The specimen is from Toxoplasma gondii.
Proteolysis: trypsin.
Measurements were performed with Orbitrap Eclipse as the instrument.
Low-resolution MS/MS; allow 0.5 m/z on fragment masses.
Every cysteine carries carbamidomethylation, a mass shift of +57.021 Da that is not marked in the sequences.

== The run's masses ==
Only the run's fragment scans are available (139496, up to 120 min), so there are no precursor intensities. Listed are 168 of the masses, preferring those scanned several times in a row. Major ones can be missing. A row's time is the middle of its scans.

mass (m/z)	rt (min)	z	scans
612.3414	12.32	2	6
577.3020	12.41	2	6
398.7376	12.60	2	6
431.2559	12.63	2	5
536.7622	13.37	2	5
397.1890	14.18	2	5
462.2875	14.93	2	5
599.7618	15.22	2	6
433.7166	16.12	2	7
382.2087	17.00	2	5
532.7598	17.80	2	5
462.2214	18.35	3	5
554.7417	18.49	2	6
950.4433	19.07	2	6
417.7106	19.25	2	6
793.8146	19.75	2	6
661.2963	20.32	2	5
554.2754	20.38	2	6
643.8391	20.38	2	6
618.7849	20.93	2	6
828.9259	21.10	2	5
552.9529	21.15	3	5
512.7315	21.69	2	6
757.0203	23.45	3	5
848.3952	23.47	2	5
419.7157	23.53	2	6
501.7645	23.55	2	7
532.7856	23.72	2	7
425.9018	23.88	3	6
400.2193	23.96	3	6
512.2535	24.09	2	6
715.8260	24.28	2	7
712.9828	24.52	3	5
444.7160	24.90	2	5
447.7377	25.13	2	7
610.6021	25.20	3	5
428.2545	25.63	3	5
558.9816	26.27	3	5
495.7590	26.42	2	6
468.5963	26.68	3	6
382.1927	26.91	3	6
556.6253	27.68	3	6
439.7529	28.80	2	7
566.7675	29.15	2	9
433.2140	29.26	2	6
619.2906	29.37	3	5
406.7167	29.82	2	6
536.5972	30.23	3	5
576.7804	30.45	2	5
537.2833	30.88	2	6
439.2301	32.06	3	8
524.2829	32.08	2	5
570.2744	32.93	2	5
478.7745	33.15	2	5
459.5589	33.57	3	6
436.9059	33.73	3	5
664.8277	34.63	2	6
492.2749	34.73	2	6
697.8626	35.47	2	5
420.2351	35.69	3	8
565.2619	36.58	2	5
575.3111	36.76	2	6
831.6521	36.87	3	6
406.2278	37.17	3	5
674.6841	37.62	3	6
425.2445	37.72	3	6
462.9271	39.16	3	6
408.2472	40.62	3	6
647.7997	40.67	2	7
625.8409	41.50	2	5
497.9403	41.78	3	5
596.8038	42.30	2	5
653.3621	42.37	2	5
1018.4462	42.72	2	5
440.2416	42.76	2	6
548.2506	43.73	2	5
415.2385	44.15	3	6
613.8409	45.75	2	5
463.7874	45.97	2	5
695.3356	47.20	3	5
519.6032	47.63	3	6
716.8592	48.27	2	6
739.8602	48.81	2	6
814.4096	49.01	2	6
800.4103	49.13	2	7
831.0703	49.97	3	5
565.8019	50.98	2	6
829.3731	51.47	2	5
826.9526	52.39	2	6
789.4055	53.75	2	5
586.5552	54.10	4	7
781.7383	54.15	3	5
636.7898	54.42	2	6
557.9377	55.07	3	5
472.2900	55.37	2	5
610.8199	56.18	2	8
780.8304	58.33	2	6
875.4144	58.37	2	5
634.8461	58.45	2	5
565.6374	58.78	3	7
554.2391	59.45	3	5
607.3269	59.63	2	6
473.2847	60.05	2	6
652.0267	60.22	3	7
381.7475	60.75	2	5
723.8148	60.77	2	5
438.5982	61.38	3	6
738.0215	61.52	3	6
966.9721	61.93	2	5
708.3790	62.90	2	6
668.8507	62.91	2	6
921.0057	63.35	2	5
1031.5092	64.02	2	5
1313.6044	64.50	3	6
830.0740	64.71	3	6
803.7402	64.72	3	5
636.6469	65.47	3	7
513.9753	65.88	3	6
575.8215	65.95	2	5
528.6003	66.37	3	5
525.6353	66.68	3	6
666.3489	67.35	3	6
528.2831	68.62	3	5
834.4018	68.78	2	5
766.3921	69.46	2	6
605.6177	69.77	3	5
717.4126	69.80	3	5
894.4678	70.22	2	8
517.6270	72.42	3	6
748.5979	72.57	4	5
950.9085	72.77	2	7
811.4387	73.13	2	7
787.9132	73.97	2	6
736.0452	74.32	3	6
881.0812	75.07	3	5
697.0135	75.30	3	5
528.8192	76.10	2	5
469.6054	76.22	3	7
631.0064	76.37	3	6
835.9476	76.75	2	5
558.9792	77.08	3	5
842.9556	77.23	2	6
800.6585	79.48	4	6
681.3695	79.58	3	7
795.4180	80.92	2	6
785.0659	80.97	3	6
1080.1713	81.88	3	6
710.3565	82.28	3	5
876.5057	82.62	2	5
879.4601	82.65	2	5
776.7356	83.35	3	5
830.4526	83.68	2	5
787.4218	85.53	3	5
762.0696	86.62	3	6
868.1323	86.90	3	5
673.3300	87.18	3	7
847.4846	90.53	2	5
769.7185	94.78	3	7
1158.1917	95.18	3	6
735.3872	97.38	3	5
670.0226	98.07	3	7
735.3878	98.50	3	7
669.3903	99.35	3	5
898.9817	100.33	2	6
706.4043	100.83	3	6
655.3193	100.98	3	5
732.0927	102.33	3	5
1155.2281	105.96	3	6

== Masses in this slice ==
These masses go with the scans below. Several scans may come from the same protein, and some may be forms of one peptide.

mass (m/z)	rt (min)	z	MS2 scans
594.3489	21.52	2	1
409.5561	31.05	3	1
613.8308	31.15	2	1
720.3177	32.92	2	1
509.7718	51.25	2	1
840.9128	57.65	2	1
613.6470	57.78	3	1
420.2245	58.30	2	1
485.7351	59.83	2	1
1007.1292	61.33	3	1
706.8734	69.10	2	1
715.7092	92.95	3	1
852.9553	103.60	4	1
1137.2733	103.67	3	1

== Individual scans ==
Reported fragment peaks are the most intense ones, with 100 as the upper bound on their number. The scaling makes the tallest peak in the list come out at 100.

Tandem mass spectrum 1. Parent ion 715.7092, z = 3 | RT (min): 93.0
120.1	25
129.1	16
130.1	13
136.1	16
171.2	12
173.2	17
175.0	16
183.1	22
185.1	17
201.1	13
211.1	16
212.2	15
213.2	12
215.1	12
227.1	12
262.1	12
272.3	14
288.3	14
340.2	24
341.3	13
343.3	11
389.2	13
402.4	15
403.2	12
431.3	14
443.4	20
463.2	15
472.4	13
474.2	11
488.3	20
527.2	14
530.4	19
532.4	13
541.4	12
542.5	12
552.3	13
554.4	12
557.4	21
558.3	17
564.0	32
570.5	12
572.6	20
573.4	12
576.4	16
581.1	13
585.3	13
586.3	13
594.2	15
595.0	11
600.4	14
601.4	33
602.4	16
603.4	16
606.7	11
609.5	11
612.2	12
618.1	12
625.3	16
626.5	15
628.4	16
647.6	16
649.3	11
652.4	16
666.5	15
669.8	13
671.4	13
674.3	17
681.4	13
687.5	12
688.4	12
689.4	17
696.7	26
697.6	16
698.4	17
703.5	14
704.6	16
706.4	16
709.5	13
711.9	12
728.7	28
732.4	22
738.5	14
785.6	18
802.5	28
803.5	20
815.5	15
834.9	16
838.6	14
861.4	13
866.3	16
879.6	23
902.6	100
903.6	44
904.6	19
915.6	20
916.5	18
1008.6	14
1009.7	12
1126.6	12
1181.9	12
Potential peptides:
- KADM[+15.9949]LQVLQTVWDAVQQR [0.99]
Protein: Vacuolar transporter chaperone complex subunit 2 (vtc2, A0A125YS36)
Matched peaks: b5^2+ at 288.3, y3 at 431.3, y4 at 530.4, b5-H2O at 557.4, b10-H2O^2+ at 564.0, y5 at 601.4, y5 isotope at 602.4, y6-H2O at 698.4, b6 at 703.5, b7 at 802.5, y7 at 902.6, y7 isotope at 903.6, b8 at 915.6

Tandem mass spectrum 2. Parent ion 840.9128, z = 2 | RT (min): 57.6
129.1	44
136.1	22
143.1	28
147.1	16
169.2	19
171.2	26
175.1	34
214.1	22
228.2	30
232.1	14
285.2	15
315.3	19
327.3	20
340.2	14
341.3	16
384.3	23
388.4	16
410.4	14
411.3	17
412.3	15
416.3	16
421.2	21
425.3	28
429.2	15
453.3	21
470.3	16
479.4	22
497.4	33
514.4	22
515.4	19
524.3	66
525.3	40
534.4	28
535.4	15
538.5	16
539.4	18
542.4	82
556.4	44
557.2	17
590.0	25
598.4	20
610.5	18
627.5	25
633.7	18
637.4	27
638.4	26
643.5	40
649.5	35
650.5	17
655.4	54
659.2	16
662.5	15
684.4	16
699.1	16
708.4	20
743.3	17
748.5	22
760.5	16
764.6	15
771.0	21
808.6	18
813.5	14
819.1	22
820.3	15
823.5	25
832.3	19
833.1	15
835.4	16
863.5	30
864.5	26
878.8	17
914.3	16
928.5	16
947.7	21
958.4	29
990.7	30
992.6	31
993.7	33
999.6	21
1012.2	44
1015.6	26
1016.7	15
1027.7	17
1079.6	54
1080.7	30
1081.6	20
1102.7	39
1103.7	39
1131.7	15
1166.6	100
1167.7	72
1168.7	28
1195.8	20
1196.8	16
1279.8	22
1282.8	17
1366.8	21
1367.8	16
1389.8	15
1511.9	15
Potential peptides:
- AVGSSLSSEDVDLM[+15.9949]VR [0.99]
Protein: EF hand domain-containing protein (TGME49_220140, A0A125YIP9)
Matched peaks: a2 at 143.1, b2 at 171.2, y1 at 175.1, b3 at 228.2, b4 at 315.3, b5-H2O at 384.3, y3 at 421.2, b6 at 515.4, y4 at 534.4, y5 at 649.5, y5 isotope at 650.5, y6 at 748.5, parent-H2O^2+ at 832.3, y7 at 863.5, y8 at 992.6, y9 at 1079.6, y9 isotope at 1080.7, y10 at 1166.6, y10 isotope at 1167.7, y11 at 1279.8, y12 at 1366.8, y12 isotope at 1367.8, b14-H2O at 1389.8

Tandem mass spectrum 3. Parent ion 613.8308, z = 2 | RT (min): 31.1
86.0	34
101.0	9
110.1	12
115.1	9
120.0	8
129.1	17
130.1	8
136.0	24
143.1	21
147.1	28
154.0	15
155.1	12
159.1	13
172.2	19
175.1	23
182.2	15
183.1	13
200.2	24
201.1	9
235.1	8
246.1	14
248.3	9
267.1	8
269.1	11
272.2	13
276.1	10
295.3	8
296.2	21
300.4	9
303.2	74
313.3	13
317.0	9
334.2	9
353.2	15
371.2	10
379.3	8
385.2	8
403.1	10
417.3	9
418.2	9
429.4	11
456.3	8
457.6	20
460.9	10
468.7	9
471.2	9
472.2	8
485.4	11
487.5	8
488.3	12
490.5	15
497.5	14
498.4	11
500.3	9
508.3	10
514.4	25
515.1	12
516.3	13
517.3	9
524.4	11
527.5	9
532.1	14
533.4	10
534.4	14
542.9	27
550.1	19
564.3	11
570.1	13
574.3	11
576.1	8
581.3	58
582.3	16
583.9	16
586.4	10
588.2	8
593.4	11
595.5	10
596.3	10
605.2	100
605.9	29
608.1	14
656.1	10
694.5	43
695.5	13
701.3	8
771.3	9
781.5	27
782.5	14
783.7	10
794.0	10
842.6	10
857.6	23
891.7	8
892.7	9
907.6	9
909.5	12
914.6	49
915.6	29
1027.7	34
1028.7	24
Potential peptides:
- QALGYLYDKR [0.99]
Protein: 50S ribosomal protein L17, putative (TGME49_217590, A0A125YV74)
Matched peaks: imm(L/I) at 86.0, imm(Y) at 136.0, a2 at 172.2, y1 at 175.1, b2-H2O at 182.2, b2 at 200.2, b3-H2O at 295.3, b3-NH3 at 296.2, y2 at 303.2, b3 at 313.3, b4-NH3 at 353.2, b5-NH3 at 516.3, b5 at 533.4, y4 at 581.3, y4 isotope at 582.3, parent-H2O^2+ at 605.2, y5 at 694.5, y5 isotope at 695.5, y6 at 857.6, y7 at 914.6, y7 isotope at 915.6, y8 at 1027.7, y8 isotope at 1028.7

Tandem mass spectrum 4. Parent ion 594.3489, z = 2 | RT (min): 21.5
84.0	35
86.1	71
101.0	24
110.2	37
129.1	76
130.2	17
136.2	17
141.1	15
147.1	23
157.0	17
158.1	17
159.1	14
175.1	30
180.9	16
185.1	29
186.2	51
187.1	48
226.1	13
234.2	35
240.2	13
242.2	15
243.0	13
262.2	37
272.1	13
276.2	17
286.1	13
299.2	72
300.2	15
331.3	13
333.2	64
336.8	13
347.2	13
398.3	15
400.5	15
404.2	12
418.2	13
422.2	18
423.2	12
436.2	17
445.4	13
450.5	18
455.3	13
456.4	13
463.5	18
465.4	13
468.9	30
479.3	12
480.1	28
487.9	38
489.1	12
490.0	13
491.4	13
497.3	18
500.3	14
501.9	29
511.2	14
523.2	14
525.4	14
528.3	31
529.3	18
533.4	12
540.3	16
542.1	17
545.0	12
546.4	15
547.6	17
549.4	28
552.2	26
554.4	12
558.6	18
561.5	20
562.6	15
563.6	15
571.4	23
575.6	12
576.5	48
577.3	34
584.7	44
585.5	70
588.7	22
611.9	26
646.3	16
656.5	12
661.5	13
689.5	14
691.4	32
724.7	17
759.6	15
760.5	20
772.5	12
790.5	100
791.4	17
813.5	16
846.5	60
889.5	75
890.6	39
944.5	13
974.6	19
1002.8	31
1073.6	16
Potential peptides:
- NALVVYPQKR [0.99]
Protein: Vacuolar transporter chaperone complex subunit 2 (vtc2, A0A125YS36)
Matched peaks: imm(L/I) at 86.1, imm(Y) at 136.2, y1 at 175.1, b2 at 186.2, b3 at 299.2, b4 at 398.3, y7^2+ at 445.4, b5-H2O at 479.3, b5 at 497.3, y8^2+ at 501.9, y4 at 528.3, parent-H2O^2+ at 585.5, y5 at 691.4, y6 at 790.5, y6 isotope at 791.4, y7 at 889.5, y7 isotope at 890.6, y8 at 1002.8, y9 at 1073.6

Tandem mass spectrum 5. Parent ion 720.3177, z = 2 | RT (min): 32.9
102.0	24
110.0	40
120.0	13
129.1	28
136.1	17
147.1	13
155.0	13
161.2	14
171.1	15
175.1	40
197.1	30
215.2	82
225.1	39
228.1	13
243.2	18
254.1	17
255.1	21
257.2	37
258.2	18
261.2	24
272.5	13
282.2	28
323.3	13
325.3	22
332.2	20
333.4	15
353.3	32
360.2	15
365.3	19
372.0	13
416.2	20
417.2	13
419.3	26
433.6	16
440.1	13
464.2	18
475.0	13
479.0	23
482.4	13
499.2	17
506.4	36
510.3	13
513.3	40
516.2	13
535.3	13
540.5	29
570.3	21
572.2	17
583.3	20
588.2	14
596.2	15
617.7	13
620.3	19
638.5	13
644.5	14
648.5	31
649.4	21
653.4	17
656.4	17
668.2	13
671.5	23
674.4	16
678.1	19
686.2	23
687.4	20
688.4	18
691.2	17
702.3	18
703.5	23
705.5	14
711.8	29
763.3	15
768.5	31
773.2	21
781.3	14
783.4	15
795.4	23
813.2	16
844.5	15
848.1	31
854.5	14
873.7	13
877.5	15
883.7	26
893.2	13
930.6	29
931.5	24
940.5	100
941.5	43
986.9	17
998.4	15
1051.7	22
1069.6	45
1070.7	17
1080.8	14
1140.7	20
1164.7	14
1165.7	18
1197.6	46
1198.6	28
Potential peptides:
- ELGAEGDDFSSAGGK [0.99]
Protein: Vacuolar transporter chaperone complex subunit 2 (vtc2, A0A125YS36)
Matched peaks: y1 at 147.1, a2 at 215.2, b2 at 243.2, y3 at 261.2, b3-H2O at 282.2, y4 at 332.2, b4-H2O at 353.3, y5 at 419.3, b5-H2O at 482.4, y6 at 506.4, y11^2+ at 535.3, y7 at 653.4, y8 at 768.5, y10 at 940.5, y10 isotope at 941.5, y11 at 1069.6, y11 isotope at 1070.7, y12 at 1140.7, y13 at 1197.6, y13 isotope at 1198.6

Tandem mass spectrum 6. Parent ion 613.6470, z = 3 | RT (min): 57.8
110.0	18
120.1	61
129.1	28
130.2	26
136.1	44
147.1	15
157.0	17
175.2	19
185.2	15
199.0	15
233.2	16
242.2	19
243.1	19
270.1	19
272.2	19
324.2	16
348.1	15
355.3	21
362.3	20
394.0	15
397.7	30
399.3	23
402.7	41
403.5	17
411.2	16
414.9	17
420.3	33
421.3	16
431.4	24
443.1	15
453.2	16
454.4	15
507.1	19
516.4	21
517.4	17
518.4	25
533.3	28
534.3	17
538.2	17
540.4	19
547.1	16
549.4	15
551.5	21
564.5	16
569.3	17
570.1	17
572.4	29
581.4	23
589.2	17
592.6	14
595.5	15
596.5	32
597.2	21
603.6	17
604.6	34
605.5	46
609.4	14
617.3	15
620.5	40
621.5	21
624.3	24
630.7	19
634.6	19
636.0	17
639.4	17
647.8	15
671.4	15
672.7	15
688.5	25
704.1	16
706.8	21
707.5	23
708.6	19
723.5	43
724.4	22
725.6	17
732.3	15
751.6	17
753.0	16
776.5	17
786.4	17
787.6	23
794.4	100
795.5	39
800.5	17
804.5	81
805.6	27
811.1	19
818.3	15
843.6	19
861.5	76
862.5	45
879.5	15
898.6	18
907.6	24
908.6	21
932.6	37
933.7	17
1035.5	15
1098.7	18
Potential peptides:
- APGEDPGVALAGPSSLSASR [0.99]
Protein: EF hand domain-containing protein (TGME49_220140, A0A125YIP9)
Matched peaks: y1 at 175.2, b4 at 355.3, y4 at 420.3, b10^2+ at 454.4, b12^2+ at 518.4, y6 at 620.5, y6 isotope at 621.5, b7 at 624.3, y7 at 707.5, b8 at 723.5, b8 isotope at 724.4, b9 at 794.4, b9 isotope at 795.5, y8 at 804.5, y8 isotope at 805.6, y9-H2O at 843.6, y9 at 861.5, y9 isotope at 862.5, b10 at 907.6, y10 at 932.6, y10 isotope at 933.7, b12 at 1035.5

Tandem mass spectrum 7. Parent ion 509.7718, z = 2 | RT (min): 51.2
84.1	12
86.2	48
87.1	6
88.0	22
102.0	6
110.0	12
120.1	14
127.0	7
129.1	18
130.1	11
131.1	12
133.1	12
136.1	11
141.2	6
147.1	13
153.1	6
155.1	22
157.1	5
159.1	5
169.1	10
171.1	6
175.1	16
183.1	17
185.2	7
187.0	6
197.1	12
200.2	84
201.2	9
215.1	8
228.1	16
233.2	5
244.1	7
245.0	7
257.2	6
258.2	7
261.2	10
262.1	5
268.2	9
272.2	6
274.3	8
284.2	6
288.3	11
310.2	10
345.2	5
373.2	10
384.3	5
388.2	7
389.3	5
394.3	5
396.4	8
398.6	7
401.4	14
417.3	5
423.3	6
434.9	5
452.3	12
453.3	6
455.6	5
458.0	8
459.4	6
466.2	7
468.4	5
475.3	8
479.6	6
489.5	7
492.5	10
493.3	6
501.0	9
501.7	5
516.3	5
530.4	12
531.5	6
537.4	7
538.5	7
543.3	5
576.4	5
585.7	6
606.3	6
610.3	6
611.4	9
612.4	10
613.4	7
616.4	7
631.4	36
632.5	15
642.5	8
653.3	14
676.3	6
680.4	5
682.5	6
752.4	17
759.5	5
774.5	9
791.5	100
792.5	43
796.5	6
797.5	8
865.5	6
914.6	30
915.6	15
Potential peptides:
- NLCTELLR [0.95]
Protein: 50S ribosomal protein L17, putative (TGME49_217590, A0A125YV74)
Matched peaks: imm(L/I) at 86.2, y1 at 175.1, a2 at 200.2, b2 at 228.1, y2 at 288.3, y3-NH3 at 384.3, b3 at 388.2, y6^2+ at 396.4, y3 at 401.4, parent-H2O^2+ at 501.0, y4 at 530.4, y5 at 631.4, y5 isotope at 632.5, y6 at 791.5, y6 isotope at 792.5

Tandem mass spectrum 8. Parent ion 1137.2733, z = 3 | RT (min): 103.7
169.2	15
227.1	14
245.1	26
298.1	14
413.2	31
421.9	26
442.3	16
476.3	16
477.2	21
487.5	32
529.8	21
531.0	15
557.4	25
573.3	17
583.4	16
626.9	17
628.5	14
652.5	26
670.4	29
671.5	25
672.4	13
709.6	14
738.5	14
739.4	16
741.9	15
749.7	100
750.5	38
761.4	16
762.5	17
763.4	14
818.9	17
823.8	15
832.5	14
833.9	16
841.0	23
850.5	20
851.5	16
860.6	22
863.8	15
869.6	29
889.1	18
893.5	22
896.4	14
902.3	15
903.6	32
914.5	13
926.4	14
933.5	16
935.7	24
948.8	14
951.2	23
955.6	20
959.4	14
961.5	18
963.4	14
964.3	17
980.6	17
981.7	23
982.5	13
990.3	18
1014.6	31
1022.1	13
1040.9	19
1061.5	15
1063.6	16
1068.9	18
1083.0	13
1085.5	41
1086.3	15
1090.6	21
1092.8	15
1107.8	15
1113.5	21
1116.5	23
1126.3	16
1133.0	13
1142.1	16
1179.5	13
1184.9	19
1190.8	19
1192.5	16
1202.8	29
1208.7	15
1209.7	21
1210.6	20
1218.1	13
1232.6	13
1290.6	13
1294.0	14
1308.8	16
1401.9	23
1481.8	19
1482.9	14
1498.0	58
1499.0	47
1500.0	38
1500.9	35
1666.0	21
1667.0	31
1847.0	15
Potential peptides:
- HPSAPALSVLASAPSLPM[+15.9949]PAPPLLEVSPFQSGAR isolated at M+1 [0.40]
Protein: Vacuolar transporter chaperone complex subunit 2 (vtc2, A0A125YS36), if the peptide is right
Matched peaks: b10^2+ at 487.5, y12^2+ at 652.5, y14^2+ at 749.7, b8 at 761.4, y7 at 762.5, y8-NH3 or a9 at 832.5, b9 at 860.6, b18-H2O^2+ at 863.8, y9 at 948.8, y18^2+ or b10-H2O at 955.6, y11 at 1190.8, b13 at 1202.8, y14 at 1498.0, y14 isotope at 1499.0, y16 at 1666.0

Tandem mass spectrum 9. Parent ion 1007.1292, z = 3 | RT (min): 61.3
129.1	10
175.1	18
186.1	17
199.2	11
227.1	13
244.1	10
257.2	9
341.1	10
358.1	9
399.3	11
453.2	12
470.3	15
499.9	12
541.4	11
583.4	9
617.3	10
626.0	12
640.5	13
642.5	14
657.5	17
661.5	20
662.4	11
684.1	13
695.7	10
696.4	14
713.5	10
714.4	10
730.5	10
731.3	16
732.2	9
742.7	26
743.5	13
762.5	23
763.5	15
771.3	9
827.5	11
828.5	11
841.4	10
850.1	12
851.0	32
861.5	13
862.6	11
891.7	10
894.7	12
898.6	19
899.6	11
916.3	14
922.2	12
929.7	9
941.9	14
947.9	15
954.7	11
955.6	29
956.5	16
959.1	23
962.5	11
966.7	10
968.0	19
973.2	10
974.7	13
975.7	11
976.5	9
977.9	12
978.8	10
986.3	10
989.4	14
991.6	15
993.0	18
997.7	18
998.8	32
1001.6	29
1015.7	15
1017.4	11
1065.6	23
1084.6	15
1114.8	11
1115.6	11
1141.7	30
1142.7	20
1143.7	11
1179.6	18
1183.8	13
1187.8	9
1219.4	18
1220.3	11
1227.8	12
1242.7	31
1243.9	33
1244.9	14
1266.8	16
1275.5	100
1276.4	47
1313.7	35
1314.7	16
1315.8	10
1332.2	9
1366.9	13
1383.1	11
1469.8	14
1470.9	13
Potential peptides:
- LLDQLM[+15.9949]DEM[+15.9949]EASAAGVATGEGANATAASHR [0.99]
Protein: Vacuolar transporter chaperone complex subunit 2 (vtc2, A0A125YS36)
Matched peaks: y1 at 175.1, y3 at 399.3, y4 or b4 at 470.3, y5 at 541.4, b5 at 583.4, y6 at 642.5, y7 at 713.5, b6 at 730.5, y17^2+ at 771.3, y8 at 827.5, b7-NH3 at 828.5, y19^2+ at 850.1, y26^3+ at 851.0, y9 at 898.6, y9 isotope at 899.6, y10 at 955.6, y10 isotope at 956.5, b8 at 974.7, b8 isotope at 975.7, y11 at 1084.6, y12 at 1141.7, y12 isotope at 1142.7, y25^2+ at 1219.4, y13 at 1242.7, b26-H2O^2+ or y26-H2O^2+ at 1266.8, y26^2+ or b26^2+ at 1275.5, y14 at 1313.7, y14 isotope at 1314.7, y16 at 1469.8, y16 isotope at 1470.9

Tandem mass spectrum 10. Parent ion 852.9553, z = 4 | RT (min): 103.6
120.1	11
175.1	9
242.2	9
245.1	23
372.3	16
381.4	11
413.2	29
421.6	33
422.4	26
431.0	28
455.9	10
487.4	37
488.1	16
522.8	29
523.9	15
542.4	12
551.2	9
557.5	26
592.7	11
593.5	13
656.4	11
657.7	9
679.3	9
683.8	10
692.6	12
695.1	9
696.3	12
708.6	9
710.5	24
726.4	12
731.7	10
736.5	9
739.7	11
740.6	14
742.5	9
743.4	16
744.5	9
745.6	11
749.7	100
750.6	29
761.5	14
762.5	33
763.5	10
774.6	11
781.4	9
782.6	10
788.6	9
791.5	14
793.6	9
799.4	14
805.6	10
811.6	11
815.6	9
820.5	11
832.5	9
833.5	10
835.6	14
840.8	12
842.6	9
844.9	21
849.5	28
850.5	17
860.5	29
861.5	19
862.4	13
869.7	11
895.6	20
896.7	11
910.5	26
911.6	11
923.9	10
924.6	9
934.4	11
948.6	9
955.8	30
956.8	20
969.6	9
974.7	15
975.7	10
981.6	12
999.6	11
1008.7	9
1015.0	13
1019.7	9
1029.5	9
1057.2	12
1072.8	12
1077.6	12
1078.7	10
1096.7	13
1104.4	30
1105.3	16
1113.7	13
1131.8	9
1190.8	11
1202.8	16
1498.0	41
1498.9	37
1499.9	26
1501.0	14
Potential peptides:
- HPSAPALSVLASAPSLPM[+15.9949]PAPPLLEVSPFQSGAR [0.90]
Protein: Vacuolar transporter chaperone complex subunit 2 (vtc2, A0A125YS36)
Matched peaks: imm(F) at 120.1, y1 at 175.1, b8^2+ at 381.4, b9^2+ at 431.0, b10^2+ at 487.4, b8-H2O at 743.4, y14^2+ at 749.7, b8 at 761.5, y7 at 762.5, y7 isotope at 763.5, y8 at 849.5, y8 isotope at 850.5, b9 at 860.5, b9 isotope at 861.5, y9 at 948.6, y18^2+ at 955.8, y10 at 1077.6, y10 isotope at 1078.7, y21^2+ at 1104.4, b12-H2O at 1113.7, y11 at 1190.8, b13 at 1202.8, y14 at 1498.0, y14 isotope at 1498.9

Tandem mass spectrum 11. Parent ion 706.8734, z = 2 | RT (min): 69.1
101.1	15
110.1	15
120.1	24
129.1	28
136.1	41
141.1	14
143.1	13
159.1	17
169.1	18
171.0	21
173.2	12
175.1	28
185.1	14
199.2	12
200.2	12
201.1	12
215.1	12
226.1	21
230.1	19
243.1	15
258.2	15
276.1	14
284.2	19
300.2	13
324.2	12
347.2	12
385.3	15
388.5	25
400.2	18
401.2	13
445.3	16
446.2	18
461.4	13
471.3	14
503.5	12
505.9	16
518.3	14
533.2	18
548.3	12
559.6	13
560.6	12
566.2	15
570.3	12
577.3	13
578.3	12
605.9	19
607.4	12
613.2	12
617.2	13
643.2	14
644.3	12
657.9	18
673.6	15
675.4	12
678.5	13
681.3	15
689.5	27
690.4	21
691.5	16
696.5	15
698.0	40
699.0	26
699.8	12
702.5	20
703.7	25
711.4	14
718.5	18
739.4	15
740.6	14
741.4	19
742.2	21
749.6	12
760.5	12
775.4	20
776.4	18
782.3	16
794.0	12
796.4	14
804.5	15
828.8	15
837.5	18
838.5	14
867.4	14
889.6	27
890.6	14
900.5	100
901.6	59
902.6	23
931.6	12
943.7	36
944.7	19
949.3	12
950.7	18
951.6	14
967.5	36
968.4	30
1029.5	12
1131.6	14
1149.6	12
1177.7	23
Potential peptides:
- GLLTQPLLDDGDR [0.99]
Protein: Vacuolar transporter chaperone complex subunit 2 (vtc2, A0A125YS36)
Matched peaks: a2 at 143.1, b2 at 171.0, y1 at 175.1, b3 at 284.2, y3 at 347.2, b4 at 385.3, y5 at 577.3, y12^2+ at 678.5, parent-H2O^2+ at 698.0, y8 at 900.5, y8 isotope at 901.6

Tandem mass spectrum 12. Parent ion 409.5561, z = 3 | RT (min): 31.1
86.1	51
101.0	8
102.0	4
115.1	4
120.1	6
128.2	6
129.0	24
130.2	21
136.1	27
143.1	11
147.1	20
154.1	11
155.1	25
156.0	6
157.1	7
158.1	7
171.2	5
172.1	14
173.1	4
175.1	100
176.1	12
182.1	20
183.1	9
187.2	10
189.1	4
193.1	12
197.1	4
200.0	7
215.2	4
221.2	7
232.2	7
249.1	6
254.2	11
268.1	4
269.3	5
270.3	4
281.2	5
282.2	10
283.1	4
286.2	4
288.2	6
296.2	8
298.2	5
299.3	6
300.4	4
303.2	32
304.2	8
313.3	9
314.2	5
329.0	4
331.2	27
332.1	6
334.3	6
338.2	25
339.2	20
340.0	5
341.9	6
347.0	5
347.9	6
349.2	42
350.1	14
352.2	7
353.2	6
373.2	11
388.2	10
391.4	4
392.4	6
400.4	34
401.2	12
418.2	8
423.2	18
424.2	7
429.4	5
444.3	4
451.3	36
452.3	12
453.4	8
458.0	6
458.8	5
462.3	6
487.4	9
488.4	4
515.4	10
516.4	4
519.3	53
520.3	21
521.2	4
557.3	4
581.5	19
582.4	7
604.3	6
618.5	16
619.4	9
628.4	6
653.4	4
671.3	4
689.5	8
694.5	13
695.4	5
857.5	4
Same neutral mass as scan 3, in a different charge state and at about the same time. Shared peaks include that scan's b2, b3, y1, y2, y4, y5 and y6.
Potential peptides:
- QALGYLYDKR [0.99]
Protein: 50S ribosomal protein L17, putative (TGME49_217590, A0A125YV74)
Matched peaks: imm(L/I) at 86.1, imm(Y) at 136.1, a2 at 172.1, y1 at 175.1, b2-H2O at 182.1, b2 at 200.0, y2 at 303.2, b3 at 313.3, y3 at 418.2, y4 at 581.5, y4 isotope at 582.4, y5 at 694.5, y5 isotope at 695.4, y6 at 857.5

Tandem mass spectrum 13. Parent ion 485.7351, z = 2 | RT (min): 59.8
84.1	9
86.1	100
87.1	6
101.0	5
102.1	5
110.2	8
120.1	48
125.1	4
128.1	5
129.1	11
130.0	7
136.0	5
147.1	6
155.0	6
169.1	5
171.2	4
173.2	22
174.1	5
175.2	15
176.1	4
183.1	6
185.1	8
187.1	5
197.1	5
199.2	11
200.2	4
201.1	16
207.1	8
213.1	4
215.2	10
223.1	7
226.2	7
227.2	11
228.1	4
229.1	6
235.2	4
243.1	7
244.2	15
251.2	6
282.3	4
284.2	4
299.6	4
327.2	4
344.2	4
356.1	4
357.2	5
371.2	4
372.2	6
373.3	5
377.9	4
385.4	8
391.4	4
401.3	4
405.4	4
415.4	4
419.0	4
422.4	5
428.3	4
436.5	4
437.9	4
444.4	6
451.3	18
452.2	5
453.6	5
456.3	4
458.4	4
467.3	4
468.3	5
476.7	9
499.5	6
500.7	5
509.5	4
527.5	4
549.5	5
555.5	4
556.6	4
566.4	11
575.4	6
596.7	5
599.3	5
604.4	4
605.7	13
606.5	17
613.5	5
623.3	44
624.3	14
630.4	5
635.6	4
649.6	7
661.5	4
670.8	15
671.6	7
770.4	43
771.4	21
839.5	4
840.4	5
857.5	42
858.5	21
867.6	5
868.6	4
Potential peptides:
- LSFGDFER [0.99]
Protein: EF hand domain-containing protein (TGME49_220140, A0A125YIP9)
Matched peaks: imm(F) at 120.1, a2 at 173.2, y1 at 175.2, b2-H2O at 183.1, b2 at 201.1, y3 at 451.3, y3 isotope at 452.2, parent-H2O^2+ at 476.7, y4 at 566.4, y5 at 623.3, y5 isotope at 624.3, y6 at 770.4, y6 isotope at 771.4, y7-NH3 at 840.4, y7 at 857.5, y7 isotope at 858.5

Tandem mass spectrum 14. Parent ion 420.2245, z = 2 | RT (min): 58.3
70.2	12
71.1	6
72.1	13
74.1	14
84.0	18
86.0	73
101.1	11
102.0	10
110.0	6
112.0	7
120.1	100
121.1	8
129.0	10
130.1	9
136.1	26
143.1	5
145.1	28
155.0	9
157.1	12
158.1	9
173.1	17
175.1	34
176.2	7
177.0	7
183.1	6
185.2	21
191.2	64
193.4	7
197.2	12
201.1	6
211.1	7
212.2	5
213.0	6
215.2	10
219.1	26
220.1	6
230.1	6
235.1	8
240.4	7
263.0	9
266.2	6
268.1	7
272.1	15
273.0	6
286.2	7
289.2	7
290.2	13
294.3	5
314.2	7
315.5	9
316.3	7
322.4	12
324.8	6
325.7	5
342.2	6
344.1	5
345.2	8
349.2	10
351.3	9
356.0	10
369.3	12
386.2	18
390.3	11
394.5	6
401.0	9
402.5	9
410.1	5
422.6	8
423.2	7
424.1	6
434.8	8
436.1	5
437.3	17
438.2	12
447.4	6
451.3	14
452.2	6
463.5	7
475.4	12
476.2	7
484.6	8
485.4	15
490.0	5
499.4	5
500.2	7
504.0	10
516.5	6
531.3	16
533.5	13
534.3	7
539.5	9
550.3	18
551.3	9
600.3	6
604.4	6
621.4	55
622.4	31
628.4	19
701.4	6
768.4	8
Potential peptides:
- AFALFDR [0.99]
Protein: EF hand domain-containing protein (TGME49_220140, A0A125YIP9)
Matched peaks: imm(L/I) at 86.0, imm(F) at 120.1, y1-H2O at 157.1, y1 at 175.1, a2 at 191.2, b2-H2O at 201.1, b2 at 219.1, b3-H2O or y2-H2O at 272.1, y2 or b3 at 290.2, y3 at 437.3, y4 or b5 at 550.3, y5-NH3 at 604.4, y5 at 621.4, y6 at 768.4

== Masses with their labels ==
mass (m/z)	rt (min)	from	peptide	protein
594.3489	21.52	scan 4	NALVVYPQKR	vtc2
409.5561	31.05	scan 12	QALGYLYDKR	50S ribosomal protein L17, putative (A0A125YV74)
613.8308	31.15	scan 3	QALGYLYDKR	50S ribosomal protein L17, putative (A0A125YV74)
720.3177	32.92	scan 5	ELGAEGDDFSSAGGK	vtc2
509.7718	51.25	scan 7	NLCTELLR	50S ribosomal protein L17, putative (A0A125YV74)
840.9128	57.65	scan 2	AVGSSLSSEDVDLM[+15.9949]VR	EF hand domain-containing protein (A0A125YIP9)
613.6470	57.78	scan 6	APGEDPGVALAGPSSLSASR	EF hand domain-containing protein (A0A125YIP9)
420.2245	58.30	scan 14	AFALFDR	EF hand domain-containing protein (A0A125YIP9)
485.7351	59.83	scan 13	LSFGDFER	EF hand domain-containing protein (A0A125YIP9)
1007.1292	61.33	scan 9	LLDQLM[+15.9949]DEM[+15.9949]EASAAGVATGEGANATAASHR	vtc2
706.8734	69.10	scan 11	GLLTQPLLDDGDR	vtc2
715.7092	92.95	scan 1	KADM[+15.9949]LQVLQTVWDAVQQR	vtc2
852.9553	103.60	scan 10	HPSAPALSVLASAPSLPM[+15.9949]PAPPLLEVSPFQSGAR	vtc2
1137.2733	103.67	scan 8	HPSAPALSVLASAPSLPM[+15.9949]PAPPLLEVSPFQSGAR isolated at M+1 (only a guess)	vtc2, if the peptide is right

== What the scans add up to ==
- Scans 1, 4, 5, 9, 10 and 11: 6 peptides of Vacuolar transporter chaperone complex subunit 2 (vtc2, A0A125YS36). These scans cover residues 138-147, 180-194, 592-621, 656-673 and 942-988 of its 1308 residues. Scan 8 may belong here too.
- Scans 2, 6, 13 and 14: 4 peptides of EF hand domain-containing protein (TGME49_220140, A0A125YIP9). These scans cover residues 20-39, 72-78, 183-198 and 208-215 of its 244 residues.
- Scans 3, 7 and 12: 2 peptides of 50S ribosomal protein L17, putative (TGME49_217590, A0A125YV74). These scans cover residues 457-464 and 499-508 of its 552 residues.